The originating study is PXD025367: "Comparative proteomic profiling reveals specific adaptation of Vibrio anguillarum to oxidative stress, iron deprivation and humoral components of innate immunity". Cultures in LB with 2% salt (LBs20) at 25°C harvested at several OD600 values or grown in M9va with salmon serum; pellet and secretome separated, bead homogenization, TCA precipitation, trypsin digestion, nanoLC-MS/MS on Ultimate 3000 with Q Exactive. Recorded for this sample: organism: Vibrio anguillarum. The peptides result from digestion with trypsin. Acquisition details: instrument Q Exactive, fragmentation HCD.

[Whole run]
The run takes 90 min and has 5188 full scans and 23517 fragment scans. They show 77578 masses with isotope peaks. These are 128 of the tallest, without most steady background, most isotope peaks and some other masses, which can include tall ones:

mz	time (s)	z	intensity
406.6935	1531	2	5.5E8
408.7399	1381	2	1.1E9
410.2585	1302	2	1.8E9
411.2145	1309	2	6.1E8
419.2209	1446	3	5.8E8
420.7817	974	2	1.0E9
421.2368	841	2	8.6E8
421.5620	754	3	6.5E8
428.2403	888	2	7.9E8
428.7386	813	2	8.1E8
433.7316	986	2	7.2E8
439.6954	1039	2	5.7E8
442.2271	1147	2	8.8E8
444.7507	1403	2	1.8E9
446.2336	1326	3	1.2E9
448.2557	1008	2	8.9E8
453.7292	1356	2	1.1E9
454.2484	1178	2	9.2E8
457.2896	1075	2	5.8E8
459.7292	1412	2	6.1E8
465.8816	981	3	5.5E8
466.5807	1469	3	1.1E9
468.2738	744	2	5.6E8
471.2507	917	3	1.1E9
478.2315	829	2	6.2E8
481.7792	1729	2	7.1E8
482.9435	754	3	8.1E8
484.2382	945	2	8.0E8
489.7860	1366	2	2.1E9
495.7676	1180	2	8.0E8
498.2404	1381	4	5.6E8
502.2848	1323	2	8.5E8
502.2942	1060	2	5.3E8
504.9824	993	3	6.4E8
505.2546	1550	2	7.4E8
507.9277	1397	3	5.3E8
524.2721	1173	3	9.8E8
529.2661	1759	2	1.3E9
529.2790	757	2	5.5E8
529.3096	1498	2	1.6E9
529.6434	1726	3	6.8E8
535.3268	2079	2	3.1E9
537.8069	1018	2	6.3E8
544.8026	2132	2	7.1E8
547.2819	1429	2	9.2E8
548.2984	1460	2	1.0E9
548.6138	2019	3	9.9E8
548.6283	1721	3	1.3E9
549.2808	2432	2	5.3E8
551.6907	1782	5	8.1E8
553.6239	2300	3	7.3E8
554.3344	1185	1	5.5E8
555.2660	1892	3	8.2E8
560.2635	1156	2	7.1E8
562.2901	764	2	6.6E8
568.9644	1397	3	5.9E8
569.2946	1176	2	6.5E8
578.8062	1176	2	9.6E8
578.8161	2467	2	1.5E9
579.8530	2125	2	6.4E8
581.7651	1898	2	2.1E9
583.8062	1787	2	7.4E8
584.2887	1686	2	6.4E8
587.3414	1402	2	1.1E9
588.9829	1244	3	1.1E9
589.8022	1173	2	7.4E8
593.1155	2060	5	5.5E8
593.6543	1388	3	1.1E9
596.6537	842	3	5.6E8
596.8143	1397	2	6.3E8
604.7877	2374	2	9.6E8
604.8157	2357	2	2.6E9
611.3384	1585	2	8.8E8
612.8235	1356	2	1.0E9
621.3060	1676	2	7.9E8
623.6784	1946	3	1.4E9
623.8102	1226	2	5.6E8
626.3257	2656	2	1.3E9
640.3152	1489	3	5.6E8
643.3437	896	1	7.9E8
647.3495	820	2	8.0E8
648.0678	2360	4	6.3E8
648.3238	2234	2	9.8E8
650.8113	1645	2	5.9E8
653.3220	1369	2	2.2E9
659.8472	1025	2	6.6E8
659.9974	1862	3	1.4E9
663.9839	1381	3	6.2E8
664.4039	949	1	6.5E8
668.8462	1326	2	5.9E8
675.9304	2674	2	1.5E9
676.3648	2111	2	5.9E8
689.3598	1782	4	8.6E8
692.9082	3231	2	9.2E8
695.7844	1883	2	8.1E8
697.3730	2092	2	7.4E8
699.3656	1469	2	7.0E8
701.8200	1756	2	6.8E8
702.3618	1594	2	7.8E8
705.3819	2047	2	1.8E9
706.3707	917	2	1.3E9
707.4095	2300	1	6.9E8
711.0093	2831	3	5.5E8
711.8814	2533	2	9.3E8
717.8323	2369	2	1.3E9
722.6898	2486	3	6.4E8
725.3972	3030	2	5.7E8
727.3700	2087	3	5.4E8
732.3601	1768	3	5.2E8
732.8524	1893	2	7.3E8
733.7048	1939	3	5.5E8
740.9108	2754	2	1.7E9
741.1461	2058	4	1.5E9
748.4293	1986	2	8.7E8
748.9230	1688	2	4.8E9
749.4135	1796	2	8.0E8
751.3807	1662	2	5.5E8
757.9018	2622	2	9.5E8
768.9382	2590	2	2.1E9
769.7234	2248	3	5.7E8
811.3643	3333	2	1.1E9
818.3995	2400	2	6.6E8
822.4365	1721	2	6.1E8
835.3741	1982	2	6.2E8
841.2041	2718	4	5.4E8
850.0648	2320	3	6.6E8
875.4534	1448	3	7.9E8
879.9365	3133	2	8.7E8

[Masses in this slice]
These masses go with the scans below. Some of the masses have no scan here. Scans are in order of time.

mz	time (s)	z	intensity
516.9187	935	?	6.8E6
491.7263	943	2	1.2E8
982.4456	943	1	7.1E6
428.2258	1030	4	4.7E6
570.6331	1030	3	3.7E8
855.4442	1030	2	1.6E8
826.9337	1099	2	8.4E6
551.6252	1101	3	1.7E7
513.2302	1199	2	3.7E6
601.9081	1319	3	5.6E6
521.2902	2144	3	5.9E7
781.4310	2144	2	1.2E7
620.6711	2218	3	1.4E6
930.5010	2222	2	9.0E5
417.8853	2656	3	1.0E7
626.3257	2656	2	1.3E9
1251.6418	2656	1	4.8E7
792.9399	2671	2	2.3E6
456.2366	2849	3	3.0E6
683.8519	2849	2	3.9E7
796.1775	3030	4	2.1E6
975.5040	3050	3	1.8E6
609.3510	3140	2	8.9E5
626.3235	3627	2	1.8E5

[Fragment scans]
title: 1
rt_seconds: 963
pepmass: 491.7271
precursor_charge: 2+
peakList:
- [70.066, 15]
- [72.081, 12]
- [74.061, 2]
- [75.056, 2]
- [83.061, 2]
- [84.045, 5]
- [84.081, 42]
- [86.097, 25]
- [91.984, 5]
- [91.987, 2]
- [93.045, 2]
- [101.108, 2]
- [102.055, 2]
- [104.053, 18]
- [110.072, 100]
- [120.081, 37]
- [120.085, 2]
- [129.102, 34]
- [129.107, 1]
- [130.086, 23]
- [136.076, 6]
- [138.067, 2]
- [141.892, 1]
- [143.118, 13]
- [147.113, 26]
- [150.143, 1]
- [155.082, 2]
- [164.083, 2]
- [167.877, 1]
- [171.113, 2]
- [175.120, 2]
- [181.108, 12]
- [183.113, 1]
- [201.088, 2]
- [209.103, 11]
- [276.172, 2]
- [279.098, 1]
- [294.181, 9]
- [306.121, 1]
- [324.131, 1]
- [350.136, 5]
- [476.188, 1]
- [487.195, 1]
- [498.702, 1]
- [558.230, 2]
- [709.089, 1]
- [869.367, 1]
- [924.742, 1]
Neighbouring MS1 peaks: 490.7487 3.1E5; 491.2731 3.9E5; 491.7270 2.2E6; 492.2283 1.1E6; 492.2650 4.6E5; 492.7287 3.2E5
Interpreted peaks:
147.113,y1
294.181,y2
209.103,b2
324.131,b3
487.195,b4
558.230,b5
129.102,y1-H2O
130.086,y1-NH3
276.172,y2-H2O
306.121,b3-H2O
181.108,a2
279.098,internal DY
350.136,internal ADY
84.081,imm(K-NH3)
101.108,imm(K)
104.053,imm(M)
110.072,imm(H)
120.081,imm(F)
136.076,imm(Y)
Leading candidate: HADYAMFK
P(correct): 99%
Other possibilities: none close

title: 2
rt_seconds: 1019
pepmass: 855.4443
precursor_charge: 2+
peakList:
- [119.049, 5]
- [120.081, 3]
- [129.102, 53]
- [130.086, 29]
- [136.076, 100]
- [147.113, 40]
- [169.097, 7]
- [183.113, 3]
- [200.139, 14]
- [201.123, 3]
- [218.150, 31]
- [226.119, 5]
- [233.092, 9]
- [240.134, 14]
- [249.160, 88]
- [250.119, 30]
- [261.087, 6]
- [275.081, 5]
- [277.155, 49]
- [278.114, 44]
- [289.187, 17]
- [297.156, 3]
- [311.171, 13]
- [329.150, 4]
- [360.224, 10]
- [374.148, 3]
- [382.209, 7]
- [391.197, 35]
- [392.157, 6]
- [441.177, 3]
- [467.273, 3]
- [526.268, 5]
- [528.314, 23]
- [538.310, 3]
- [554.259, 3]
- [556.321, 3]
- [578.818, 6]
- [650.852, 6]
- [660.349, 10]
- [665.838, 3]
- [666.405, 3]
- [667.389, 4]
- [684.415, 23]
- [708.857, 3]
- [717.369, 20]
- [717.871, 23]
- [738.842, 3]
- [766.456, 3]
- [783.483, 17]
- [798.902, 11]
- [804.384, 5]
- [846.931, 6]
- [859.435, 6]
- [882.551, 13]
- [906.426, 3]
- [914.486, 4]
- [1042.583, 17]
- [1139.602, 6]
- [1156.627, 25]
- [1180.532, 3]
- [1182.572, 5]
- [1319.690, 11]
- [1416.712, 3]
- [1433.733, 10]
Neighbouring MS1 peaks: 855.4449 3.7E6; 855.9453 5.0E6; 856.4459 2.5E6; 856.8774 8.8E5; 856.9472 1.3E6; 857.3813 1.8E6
Interpreted peaks:
147.113,y1
218.150,y2
289.187,y3
360.224,y4
528.314,y6
684.415,y7
783.483,y8
882.551,y9
1042.583,y10
1156.627,y11
578.818,y11++
1319.690,y12
660.349,y12++
1433.733,y13
717.369,y13++
798.902,y14++
277.155,b2
391.197,b3
554.259,b4
1182.572,b9
129.102,y1-H2O
130.086,y1-NH3
200.139,y2-H2O
201.123,y2-NH3
667.389,y7-NH3
766.456,y8-NH3
1139.602,y11-NH3
1416.712,y13-NH3
708.857,y13-NH3++
249.160,a2
526.268,a4
846.931,precursor-NH3++
169.097,internal PA
240.134,internal PAA
250.119,internal YN-CO
275.081,internal NC[Carbamidomethyl]
278.114,internal YN
311.171,internal PAAA
374.148,internal NC[Carbamidomethyl]V
382.209,internal PAAAA
392.157,internal NYN
441.177,internal YNY
136.076,imm(Y)
717.871,y13++ 13C
Leading candidate: LYNYNC[Carbamidomethyl]VVRPAAAAK
P(correct): 99%
Other possibilities: none close

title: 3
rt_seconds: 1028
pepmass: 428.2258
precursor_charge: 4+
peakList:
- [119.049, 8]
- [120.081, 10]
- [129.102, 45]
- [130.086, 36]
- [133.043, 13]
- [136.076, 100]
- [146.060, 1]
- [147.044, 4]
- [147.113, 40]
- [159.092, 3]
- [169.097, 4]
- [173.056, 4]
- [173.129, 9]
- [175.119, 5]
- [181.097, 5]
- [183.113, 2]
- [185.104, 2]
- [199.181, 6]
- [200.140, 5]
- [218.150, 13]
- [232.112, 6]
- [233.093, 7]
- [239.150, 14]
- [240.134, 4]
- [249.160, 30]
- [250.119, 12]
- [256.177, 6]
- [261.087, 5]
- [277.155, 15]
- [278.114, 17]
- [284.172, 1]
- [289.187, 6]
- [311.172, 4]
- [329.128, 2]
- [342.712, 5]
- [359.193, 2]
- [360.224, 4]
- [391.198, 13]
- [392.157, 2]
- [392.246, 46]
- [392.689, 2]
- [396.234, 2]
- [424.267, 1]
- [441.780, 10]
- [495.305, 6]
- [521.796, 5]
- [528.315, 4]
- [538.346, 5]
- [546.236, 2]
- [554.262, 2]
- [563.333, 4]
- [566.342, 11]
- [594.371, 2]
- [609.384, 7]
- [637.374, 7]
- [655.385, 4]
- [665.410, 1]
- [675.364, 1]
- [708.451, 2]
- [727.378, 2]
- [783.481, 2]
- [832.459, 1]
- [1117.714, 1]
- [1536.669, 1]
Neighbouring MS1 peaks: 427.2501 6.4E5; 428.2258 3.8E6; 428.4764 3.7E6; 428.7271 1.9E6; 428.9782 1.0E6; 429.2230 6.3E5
The same neutral mass as scan 2, at another charge and at about the same time. Recurring here: that scan's b3, b4, y1, y2, y3, y4, y6 and y8.
Interpreted peaks:
147.113,y1
218.150,y2
289.187,y3
360.224,y4
528.315,y6
342.712,y7++
783.481,y8
392.246,y8++
441.780,y9++
521.796,y10++
277.155,b2
391.198,b3
554.262,b4
129.102,y1-H2O
130.086,y1-NH3
200.140,y2-H2O
249.160,a2
169.097,internal PA
240.134,internal PAA
250.119,internal YN-CO
256.177,internal VR
278.114,internal YN
311.172,internal PAAA
392.157,internal NYN
396.234,internal RPAA
424.267,internal VRPA
133.043,imm(C(cam))
136.076,imm(Y)
Leading candidate: LYNYNC[Carbamidomethyl]VVRPAAAAK
P(correct): 99%
Other possibilities: none close

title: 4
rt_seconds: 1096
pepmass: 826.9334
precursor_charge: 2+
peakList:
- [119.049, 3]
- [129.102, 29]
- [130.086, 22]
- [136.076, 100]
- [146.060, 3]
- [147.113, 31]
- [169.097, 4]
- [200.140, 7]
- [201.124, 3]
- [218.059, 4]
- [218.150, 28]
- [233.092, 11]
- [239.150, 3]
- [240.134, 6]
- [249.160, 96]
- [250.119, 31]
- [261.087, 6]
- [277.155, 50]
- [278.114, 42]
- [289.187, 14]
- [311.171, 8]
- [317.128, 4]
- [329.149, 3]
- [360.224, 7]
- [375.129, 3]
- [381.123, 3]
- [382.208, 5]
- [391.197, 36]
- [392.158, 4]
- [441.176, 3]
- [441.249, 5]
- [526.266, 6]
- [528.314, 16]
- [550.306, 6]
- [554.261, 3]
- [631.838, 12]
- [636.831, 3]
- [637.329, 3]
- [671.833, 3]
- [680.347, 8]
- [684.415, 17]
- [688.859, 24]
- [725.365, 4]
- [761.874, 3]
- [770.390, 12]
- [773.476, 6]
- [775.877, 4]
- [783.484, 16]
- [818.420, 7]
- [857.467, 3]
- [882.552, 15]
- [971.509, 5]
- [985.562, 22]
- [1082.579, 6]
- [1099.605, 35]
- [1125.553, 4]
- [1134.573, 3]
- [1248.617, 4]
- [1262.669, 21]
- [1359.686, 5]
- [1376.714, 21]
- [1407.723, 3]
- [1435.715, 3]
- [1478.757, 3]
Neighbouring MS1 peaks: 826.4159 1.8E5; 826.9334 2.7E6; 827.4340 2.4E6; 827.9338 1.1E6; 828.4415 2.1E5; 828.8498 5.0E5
Relative to scan 2, this peptide measures about 57.02 Da lighter. Recurring here: that scan's y1, y2, y3, y4, y6, y7, y8 and y9. Moved by the same mass, divided by the ion's charge: scan 2's b9 to 1125.553, y10 to 985.562, y11 to 1099.605, y11++ to 550.306, y12 to 1262.669.
Interpreted peaks:
147.113,y1
218.150,y2
289.187,y3
360.224,y4
528.314,y6
684.415,y7
783.484,y8
882.552,y9
985.562,y10
1099.605,y11
550.306,y11++
1262.669,y12
631.838,y12++
1376.714,y13
688.859,y13++
770.390,y14++
277.155,b2
391.197,b3
554.261,b4
1125.553,b9
1435.715,b13
129.102,y1-H2O
130.086,y1-NH3
200.140,y2-H2O
201.124,y2-NH3
1082.579,y11-NH3
1359.686,y13-NH3
680.347,y13-NH3++
761.874,y14-NH3++
249.160,a2
526.266,a4
1407.723,a13
818.420,precursor-NH3++
169.097,internal PA
218.059,internal NC
240.134,internal PAA
250.119,internal YN-CO
278.114,internal YN
311.171,internal PAAA
317.128,internal NCV
381.123,internal YNC
382.208,internal PAAAA
392.158,internal NYN
441.176,internal YNY
136.076,imm(Y)
Leading candidate: LYNYNCVVRPAAAAK
P(correct): 99%
Other possibilities: none close

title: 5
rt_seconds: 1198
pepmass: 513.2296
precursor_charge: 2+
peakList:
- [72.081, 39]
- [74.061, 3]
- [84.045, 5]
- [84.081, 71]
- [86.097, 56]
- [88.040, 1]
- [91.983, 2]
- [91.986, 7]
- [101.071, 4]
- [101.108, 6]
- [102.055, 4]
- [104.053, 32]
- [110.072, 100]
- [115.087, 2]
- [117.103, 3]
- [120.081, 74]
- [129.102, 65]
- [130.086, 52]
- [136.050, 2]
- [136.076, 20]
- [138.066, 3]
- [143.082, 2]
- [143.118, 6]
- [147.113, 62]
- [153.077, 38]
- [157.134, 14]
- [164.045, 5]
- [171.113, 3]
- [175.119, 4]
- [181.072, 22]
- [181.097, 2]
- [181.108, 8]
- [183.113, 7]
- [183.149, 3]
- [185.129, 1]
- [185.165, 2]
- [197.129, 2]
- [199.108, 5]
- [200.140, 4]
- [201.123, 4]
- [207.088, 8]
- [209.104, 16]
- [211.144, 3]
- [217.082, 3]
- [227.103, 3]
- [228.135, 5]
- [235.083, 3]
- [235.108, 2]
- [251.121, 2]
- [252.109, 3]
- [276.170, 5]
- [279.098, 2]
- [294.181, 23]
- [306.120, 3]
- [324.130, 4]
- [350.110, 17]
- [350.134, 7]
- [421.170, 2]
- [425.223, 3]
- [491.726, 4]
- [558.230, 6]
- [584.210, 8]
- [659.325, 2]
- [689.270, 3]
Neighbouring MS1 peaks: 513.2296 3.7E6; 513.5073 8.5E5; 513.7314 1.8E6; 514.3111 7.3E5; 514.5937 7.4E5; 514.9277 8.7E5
Compared with scan 1, the neutral mass is about 43.00 Da heavier. Recurring here: that scan's y1 and y2. Shifted by that mass: that scan's b2 to 252.109.
Interpreted peaks:
147.113,y1
294.181,y2
425.223,y3
659.325,y5
181.072,b1
252.109,b2
129.102,y1-H2O
130.086,y1-NH3
276.170,y2-H2O
153.077,a1
235.108,internal YA
279.098,internal DY
350.134,internal ADY
421.170,internal ADYA
84.081,imm(K-NH3)
88.040,imm(D)
101.108,imm(K)
104.053,imm(M)
110.072,imm(H)
120.081,imm(F)
136.076,imm(Y)
Leading candidate: [Carbamyl]-HADYAMFK
P(correct): 90%
Other possibilities: none close

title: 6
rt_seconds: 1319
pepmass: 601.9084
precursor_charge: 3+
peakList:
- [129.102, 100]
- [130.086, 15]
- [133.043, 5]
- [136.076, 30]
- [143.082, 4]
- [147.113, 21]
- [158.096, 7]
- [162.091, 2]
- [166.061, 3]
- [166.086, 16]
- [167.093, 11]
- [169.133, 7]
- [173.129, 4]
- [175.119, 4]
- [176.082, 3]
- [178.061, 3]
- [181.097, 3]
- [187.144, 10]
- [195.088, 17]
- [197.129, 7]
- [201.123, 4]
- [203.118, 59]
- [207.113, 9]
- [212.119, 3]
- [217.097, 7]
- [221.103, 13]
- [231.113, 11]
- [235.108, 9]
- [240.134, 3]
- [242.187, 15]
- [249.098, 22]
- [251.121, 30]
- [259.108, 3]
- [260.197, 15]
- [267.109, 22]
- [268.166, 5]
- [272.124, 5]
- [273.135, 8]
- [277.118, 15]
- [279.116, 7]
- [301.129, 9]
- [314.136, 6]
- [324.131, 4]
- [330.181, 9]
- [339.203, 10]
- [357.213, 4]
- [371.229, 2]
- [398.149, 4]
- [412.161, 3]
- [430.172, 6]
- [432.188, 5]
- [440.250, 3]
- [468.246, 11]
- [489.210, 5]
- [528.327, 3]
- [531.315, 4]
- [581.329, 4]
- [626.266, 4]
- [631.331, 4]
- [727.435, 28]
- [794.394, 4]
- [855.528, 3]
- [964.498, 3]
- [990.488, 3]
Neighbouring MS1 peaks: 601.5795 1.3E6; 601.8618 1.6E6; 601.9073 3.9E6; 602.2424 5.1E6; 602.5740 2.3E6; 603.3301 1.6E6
Interpreted peaks: none made
Leading candidate: no confident match

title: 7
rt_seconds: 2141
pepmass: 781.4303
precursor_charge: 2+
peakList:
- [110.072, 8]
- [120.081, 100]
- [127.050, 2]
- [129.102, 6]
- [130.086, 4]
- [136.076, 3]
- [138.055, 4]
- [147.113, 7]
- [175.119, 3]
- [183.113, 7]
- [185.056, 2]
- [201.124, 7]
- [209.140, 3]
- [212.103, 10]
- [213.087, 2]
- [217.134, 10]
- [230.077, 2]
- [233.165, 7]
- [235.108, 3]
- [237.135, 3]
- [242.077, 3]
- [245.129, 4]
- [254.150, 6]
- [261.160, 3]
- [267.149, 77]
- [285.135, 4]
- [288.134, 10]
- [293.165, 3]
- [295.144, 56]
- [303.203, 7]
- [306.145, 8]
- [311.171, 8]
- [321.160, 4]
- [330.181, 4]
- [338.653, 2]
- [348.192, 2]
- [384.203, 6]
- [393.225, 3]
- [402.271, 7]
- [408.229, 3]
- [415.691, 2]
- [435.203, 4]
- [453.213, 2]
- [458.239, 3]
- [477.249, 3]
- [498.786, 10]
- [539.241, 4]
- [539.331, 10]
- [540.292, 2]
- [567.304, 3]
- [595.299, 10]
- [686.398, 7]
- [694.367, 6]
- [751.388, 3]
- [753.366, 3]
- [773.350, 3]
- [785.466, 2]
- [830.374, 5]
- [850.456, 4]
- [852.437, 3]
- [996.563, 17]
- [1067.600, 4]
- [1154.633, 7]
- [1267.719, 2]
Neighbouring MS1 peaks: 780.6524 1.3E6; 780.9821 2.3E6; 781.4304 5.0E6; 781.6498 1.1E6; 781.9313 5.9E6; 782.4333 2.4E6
Interpreted peaks:
147.113,y1
303.203,y3
402.271,y4
539.331,y5
686.398,y6
785.466,y7
996.563,y9
498.786,y9++
1067.600,y10
1154.633,y11
1267.719,y12
295.144,b2
408.229,b3
129.102,y1-H2O
130.086,y1-NH3
477.249,b4-H2O
267.149,a2
183.113,internal IS-H2O
201.124,internal IS
209.140,internal HV-CO
212.103,internal PN
233.165,internal FI-CO
237.135,internal HV
261.160,internal FI
285.135,internal FH
311.171,internal PNV
330.181,internal FIS-H2O
348.192,internal FIS
384.203,internal VFH
393.225,internal HVGV
458.239,internal PNVF
595.299,internal PNVFH
694.367,internal PNVFHV
110.072,imm(H)
120.081,imm(F)
Leading candidate: FFISAPNVFHVGVK
P(correct): 99%
Other possibilities: none close

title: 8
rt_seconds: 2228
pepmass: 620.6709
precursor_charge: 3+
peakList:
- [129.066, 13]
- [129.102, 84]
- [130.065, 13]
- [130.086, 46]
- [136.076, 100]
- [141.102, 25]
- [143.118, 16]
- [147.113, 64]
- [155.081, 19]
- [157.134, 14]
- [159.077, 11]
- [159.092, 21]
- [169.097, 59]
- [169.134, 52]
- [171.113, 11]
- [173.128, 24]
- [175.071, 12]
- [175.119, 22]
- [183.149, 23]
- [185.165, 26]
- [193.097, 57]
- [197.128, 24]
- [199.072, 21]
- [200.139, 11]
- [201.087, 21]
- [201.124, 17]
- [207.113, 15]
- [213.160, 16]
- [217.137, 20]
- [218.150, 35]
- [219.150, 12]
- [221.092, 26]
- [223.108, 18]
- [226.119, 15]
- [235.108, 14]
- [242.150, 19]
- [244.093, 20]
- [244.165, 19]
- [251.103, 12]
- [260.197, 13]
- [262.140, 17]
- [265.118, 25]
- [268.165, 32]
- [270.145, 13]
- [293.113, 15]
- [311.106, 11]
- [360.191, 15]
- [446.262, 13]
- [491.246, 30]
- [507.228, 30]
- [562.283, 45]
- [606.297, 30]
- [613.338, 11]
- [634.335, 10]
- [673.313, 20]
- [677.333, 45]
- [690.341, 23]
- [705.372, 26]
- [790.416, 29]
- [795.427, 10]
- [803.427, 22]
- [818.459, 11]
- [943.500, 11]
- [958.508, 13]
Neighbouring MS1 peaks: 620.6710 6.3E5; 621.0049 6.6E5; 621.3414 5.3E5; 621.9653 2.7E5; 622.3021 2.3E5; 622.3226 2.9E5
Interpreted peaks:
147.113,y1
218.150,y2
491.246,y5
562.283,y6
690.341,y7
803.427,y8
197.128,b2
360.191,b3
507.228,b4
606.297,b5
677.333,b6
790.416,b7
958.508,b9
129.102,y1-H2O
130.086,y1-NH3
200.139,y2-H2O
201.124,y2-NH3
673.313,y7-NH3
613.338,b6-CH4SO
169.134,a2
129.066,internal AG
141.102,internal PA-CO
143.118,internal VA-CO
169.097,internal PA
171.113,internal VA
185.165,internal VI-CO
201.087,internal EA
213.160,internal VI
242.150,internal IQ
268.165,internal PAV
311.106,internal YM[Oxidation]
136.076,imm(Y)
Leading candidate: PVYM[Oxidation]VAIPAVIQAGSEAK
P(correct): 99%
Other possibilities: none close

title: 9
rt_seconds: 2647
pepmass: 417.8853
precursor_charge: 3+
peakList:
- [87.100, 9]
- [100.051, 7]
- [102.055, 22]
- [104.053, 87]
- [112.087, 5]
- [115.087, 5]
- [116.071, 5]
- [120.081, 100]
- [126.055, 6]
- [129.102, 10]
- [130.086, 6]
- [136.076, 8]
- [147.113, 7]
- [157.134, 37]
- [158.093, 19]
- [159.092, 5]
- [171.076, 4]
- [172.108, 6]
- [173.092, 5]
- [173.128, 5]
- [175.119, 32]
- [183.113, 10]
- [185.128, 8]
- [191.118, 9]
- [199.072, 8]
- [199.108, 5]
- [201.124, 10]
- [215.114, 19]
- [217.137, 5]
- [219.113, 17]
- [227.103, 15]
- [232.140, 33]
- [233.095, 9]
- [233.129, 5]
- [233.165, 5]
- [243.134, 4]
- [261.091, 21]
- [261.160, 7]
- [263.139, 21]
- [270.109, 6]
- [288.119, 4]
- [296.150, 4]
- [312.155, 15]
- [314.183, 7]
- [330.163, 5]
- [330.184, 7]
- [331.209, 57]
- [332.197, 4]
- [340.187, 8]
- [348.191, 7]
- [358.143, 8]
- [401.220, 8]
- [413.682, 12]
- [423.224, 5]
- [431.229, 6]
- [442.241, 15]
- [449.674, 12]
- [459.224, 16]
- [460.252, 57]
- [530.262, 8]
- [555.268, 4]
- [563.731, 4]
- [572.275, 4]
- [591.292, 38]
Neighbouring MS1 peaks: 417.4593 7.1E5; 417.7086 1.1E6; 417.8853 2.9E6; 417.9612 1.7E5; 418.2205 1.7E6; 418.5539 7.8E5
Interpreted peaks:
175.119,y1
232.140,y2
331.209,y3
460.252,y4
591.292,y5
296.150,y5++
330.163,b3
158.093,y1-NH3
215.114,y2-NH3
314.183,y3-NH3
442.241,y4-H2O
199.072,b2-H2O
312.155,b3-H2O
459.224,b4-H2O
530.262,b5-H2O
102.055,a1
157.134,internal AI-CO
173.128,internal SL-CO
183.113,internal SL-H2O
185.128,internal AI
191.118,internal FA-CO
201.124,internal SL
219.113,internal FA
233.095,internal ME-CO
233.165,internal LF-CO
261.091,internal ME
261.160,internal LF
330.184,internal SLF-H2O
332.197,internal LFA
348.191,internal SLF
104.053,imm(M)
112.087,imm(R-NH3)
120.081,imm(F)
Leading candidate: ESLFAIMEVGR
P(correct): 99%
Other possibilities: none close

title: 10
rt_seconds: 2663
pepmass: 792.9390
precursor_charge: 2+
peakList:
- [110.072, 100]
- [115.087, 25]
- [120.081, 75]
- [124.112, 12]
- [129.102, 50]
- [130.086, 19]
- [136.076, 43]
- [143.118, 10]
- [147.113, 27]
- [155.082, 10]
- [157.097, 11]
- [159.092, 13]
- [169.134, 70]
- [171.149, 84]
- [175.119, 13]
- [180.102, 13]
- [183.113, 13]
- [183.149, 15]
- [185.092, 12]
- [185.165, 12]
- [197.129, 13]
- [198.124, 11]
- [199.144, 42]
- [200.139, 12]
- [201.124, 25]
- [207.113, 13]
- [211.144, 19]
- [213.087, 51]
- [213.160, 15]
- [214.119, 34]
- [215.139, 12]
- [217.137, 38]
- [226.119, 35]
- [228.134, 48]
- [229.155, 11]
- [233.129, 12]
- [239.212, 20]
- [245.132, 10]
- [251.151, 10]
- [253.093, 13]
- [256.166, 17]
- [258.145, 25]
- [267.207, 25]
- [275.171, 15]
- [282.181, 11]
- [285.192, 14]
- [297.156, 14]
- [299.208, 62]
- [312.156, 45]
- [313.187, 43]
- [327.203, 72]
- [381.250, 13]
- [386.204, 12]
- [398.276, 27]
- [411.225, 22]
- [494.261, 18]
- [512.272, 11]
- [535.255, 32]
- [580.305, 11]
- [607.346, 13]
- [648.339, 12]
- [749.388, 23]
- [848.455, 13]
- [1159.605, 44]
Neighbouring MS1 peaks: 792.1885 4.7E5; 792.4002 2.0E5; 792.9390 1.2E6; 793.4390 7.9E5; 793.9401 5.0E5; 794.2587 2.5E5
Interpreted peaks:
147.113,y1
275.171,y2
535.255,y4
648.339,y5
749.388,y6
848.455,y7
1159.605,y10
580.305,y10++
199.144,b2
256.166,b3
313.187,b4
129.102,y1-H2O
130.086,y1-NH3
258.145,y2-NH3
386.204,y3-H2O
171.149,a2
285.192,a4
214.119,internal VGG
228.134,internal GGL
312.156,internal PDV
327.203,internal VGGL
411.225,internal PDVV
512.272,internal PDVVT
Leading candidate: VVGGLPDVVTIMEQK
P(correct): 99%
Other possibilities: none close

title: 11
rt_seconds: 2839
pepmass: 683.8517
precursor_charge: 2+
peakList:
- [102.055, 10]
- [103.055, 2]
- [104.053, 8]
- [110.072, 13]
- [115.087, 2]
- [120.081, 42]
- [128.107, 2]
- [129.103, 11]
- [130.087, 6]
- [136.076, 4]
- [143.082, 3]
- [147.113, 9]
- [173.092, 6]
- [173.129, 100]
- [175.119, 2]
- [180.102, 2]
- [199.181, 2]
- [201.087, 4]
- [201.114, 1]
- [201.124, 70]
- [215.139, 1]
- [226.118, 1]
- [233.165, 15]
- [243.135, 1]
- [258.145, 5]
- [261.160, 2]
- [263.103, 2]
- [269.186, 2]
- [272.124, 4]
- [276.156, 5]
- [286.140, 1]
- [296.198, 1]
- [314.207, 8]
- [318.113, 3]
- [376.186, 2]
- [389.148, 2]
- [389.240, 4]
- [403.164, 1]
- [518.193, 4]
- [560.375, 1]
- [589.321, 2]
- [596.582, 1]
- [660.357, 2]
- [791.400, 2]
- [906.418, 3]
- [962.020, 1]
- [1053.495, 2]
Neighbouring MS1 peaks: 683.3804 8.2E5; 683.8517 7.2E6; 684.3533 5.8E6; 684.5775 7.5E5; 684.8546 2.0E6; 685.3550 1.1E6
Interpreted peaks:
147.113,y1
276.156,y2
389.240,y3
589.321,y5
660.357,y6
791.400,y7
906.418,y8
1053.495,y9
201.124,b2
314.207,b3
129.103,y1-H2O
130.087,y1-NH3
258.145,y2-H2O
296.198,b3-H2O
173.129,a2
115.087,internal AA-CO
143.082,internal AA
173.092,internal AE-CO
201.087,internal AE
215.139,internal EI-CO
233.165,internal LF-CO
243.135,internal EI
261.160,internal LF
263.103,internal FD
272.124,internal AAE
318.113,internal DMA
376.186,internal LFD
389.148,internal DMAA
403.164,internal MAAE
102.055,imm(E)
104.053,imm(M)
120.081,imm(F)
Leading candidate: SLLFDMAAEIEK
P(correct): 99%
Other possibilities: none close

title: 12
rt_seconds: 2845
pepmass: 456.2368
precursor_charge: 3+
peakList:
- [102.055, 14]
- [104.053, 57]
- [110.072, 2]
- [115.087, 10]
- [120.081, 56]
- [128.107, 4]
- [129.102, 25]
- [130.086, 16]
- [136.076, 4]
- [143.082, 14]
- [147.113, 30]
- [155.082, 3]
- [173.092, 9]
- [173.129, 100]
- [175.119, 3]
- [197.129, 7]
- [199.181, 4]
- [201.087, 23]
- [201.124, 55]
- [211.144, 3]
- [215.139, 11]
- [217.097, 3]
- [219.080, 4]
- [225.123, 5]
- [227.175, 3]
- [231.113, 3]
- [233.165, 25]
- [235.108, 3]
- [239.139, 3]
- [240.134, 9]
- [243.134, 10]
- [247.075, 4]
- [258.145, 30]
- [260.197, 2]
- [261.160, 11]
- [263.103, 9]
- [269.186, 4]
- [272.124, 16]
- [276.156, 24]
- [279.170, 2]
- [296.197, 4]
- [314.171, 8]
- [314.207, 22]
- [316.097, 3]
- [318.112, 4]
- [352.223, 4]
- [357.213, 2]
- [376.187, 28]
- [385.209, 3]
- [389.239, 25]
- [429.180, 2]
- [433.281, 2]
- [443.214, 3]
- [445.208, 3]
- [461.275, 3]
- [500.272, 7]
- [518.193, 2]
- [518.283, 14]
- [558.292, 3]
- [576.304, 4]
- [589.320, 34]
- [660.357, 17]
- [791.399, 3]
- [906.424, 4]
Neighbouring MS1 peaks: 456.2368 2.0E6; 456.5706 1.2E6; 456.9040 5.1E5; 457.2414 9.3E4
Same neutral mass as scan 11, at another charge and at about the same time. The peaks in common include scan 11's b3, y1, y2, y3, y5, y6, y7 and y8.
Interpreted peaks:
147.113,y1
276.156,y2
389.239,y3
518.283,y4
589.320,y5
660.357,y6
791.399,y7
906.424,y8
201.124,b2
314.207,b3
461.275,b4
576.304,b5
129.102,y1-H2O
130.086,y1-NH3
258.145,y2-H2O
500.272,y4-H2O
296.197,b3-H2O
558.292,b5-H2O
173.129,a2
433.281,a4
115.087,internal AA-CO
143.082,internal AA
173.092,internal AE-CO
199.181,internal LL-CO
201.087,internal AE
215.139,internal EI-CO
219.080,internal DM-CO
225.123,internal EI-H2O
227.175,internal LL
233.165,internal LF-CO
235.108,internal FD-CO
243.134,internal EI
247.075,internal DM
261.160,internal LF
263.103,internal FD
272.124,internal AAE
314.171,internal AEI
318.112,internal DMA
376.187,internal LFD
385.209,internal AAEI
443.214,internal AEIE
102.055,imm(E)
104.053,imm(M)
120.081,imm(F)
Leading candidate: SLLFDMAAEIEK
P(correct): 99%
Other possibilities: none close

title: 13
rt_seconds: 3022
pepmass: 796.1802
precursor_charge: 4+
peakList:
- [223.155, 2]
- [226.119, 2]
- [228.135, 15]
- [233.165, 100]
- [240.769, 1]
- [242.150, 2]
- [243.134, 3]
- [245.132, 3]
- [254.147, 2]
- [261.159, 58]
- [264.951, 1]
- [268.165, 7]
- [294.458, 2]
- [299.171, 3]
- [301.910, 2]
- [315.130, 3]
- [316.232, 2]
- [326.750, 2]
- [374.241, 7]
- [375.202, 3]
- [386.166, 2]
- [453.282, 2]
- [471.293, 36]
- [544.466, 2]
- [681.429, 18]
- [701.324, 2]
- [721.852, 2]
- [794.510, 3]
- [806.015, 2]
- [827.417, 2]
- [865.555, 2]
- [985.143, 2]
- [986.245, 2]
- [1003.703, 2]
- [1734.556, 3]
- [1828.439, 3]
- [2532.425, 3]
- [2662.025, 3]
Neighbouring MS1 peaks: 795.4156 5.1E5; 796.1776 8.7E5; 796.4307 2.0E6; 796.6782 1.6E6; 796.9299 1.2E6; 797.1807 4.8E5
Interpreted peaks:
471.293,y5
681.429,y7
794.510,y8
865.555,y9
261.159,b2
374.241,b3
233.165,a2
228.135,internal LN
268.165,internal PLG
299.171,internal LNA
315.130,internal NAE
375.202,internal FLN
386.166,internal NAEA
Leading candidate: LFLNAEATAAYHFNNEHIFIAIPLPLGGK
P(correct): 60%
Other possibilities: other (prob. 40%)

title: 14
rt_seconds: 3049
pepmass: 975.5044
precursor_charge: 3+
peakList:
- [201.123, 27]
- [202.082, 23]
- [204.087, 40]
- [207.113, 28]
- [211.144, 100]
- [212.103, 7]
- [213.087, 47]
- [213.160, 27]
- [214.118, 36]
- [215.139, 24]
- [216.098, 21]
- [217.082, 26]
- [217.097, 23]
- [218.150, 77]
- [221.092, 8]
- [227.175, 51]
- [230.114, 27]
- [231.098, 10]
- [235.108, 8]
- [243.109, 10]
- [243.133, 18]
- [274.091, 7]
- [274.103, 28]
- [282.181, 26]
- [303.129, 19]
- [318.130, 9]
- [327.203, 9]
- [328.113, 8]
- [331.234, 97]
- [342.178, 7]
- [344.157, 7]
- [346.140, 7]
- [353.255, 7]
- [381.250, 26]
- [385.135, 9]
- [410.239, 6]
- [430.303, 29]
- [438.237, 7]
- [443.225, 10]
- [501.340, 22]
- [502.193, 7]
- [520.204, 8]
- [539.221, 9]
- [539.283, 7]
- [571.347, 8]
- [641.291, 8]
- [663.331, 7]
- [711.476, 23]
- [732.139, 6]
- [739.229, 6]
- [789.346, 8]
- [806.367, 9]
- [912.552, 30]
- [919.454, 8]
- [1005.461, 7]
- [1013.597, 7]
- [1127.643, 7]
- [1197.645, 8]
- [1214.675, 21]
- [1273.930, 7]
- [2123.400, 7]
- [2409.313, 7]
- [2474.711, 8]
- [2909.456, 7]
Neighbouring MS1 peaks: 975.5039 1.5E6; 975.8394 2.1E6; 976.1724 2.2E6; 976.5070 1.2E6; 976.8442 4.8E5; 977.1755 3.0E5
Interpreted peaks:
218.150,y2
331.234,y3
430.303,y4
501.340,y5
711.476,y7
912.552,y10
1013.597,y11
1127.643,y12
1214.675,y13
235.108,b2
806.367,b7
919.454,b8
201.123,y2-NH3
1197.645,y13-NH3
217.097,b2-H2O
346.140,b3-H2O
789.346,b7-NH3
207.113,a2
202.082,internal GGS
216.098,internal TGG
274.103,internal TDG
282.181,internal PLA
303.129,internal SNT
318.130,internal SET
327.203,internal NVI
342.178,internal QNV
344.157,internal TQN
381.250,internal PLAV
443.225,internal TQNV
Leading candidate: FSETQNVILIETDGYSNTGGSPLAVLAK
P(correct): 90%
Other possibilities: none close

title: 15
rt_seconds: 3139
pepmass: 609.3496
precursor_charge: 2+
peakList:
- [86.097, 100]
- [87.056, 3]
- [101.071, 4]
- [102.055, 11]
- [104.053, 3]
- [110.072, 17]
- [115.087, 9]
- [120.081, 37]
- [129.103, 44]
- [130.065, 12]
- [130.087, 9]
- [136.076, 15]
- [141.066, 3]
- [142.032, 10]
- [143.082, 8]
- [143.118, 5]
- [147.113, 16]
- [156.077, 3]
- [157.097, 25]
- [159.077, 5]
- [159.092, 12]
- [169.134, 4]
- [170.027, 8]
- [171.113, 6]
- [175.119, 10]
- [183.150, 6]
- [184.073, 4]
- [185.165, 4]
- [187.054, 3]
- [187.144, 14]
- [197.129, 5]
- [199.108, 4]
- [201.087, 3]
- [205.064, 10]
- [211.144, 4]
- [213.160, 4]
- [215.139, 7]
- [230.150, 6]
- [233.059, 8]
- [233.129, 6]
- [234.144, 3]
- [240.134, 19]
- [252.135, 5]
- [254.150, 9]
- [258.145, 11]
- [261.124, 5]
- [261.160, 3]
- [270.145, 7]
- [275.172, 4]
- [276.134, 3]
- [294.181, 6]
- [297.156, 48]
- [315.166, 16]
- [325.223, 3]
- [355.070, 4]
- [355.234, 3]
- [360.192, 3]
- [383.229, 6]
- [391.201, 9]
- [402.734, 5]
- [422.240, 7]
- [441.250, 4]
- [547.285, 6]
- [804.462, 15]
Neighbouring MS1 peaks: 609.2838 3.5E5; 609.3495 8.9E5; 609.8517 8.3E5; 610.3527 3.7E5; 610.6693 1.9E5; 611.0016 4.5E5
Interpreted peaks:
147.113,y1
275.172,y2
422.240,y3
804.462,y7
402.734,y7++
157.097,b1
258.145,b2
315.166,b3
130.087,y1-NH3
240.134,b2-H2O
297.156,b3-H2O
129.103,a1
230.150,a2
141.066,internal TG-H2O
159.077,internal TG
169.134,internal VP-CO
171.113,internal PT-CO
197.129,internal VP
199.108,internal PT
252.135,internal PTA-H2O
254.150,internal GVP
261.160,internal LF
270.145,internal PTA
276.134,internal FQ
383.229,internal PTAL
86.097,imm(L/I)
101.071,imm(Q)
120.081,imm(F)
Leading candidate: [Carbamyl]-LTGVPTALFQK
P(correct): 85%
Other possibilities: other (prob. 15%)

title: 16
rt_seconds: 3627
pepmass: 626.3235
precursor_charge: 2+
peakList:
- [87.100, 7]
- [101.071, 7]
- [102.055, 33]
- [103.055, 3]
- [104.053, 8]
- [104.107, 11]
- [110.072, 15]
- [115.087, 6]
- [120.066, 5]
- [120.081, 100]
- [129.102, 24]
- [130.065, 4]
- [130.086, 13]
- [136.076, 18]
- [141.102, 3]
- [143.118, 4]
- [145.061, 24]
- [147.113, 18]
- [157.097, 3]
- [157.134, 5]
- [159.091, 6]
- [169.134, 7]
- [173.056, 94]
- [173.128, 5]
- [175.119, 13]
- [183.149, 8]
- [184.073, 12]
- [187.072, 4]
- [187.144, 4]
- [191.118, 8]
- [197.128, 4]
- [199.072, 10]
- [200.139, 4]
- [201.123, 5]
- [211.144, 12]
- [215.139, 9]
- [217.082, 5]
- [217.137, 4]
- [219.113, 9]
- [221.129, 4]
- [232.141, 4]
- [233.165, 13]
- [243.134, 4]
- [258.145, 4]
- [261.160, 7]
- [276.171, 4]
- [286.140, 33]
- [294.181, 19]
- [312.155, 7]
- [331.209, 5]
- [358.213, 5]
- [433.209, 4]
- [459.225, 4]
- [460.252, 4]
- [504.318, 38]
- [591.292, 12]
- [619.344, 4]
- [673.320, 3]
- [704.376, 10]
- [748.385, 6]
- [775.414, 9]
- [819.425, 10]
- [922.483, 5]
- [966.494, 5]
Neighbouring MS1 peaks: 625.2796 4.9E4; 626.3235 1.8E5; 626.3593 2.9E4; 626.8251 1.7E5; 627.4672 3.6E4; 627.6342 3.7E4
Same neutral mass as scan 9, at another charge, but 16 min later. Shared peaks include that scan's y1, y2, y3, y4 and y5.
Interpreted peaks:
175.119,y1
232.141,y2
331.209,y3
460.252,y4
591.292,y5
704.376,y6
775.414,y7
922.483,y8
217.082,b2
199.072,b2-H2O
312.155,b3-H2O
459.225,b4-H2O
102.055,a1
286.140,internal EVG
104.053,imm(M)
120.081,imm(F)
Leading candidate: ESLFAIMEVGR
P(correct): 99%
Other possibilities: none close

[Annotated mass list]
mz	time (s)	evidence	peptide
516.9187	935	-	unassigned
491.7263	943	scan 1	HADYAMFK
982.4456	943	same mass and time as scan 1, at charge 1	HADYAMFK
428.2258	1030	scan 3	LYNYNC[Carbamidomethyl]VVRPAAAAK
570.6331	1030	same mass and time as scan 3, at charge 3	LYNYNC[Carbamidomethyl]VVRPAAAAK
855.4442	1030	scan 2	LYNYNC[Carbamidomethyl]VVRPAAAAK
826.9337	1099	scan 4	LYNYNCVVRPAAAAK
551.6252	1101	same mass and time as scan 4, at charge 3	LYNYNCVVRPAAAAK
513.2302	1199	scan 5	[Carbamyl]-HADYAMFK
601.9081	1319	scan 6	unassigned
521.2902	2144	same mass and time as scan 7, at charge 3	FFISAPNVFHVGVK
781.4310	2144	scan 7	FFISAPNVFHVGVK
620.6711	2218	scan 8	PVYM[Oxidation]VAIPAVIQAGSEAK
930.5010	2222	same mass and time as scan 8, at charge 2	PVYM[Oxidation]VAIPAVIQAGSEAK
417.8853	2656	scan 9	ESLFAIMEVGR
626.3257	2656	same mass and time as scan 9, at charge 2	ESLFAIMEVGR
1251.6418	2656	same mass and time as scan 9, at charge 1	ESLFAIMEVGR
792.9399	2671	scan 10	VVGGLPDVVTIMEQK
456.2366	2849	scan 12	SLLFDMAAEIEK
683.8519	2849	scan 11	SLLFDMAAEIEK
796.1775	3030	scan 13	LFLNAEATAAYHFNNEHIFIAIPLPLGGK (uncertain)
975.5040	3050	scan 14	FSETQNVILIETDGYSNTGGSPLAVLAK
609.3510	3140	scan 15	[Carbamyl]-LTGVPTALFQK
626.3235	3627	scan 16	ESLFAIMEVGR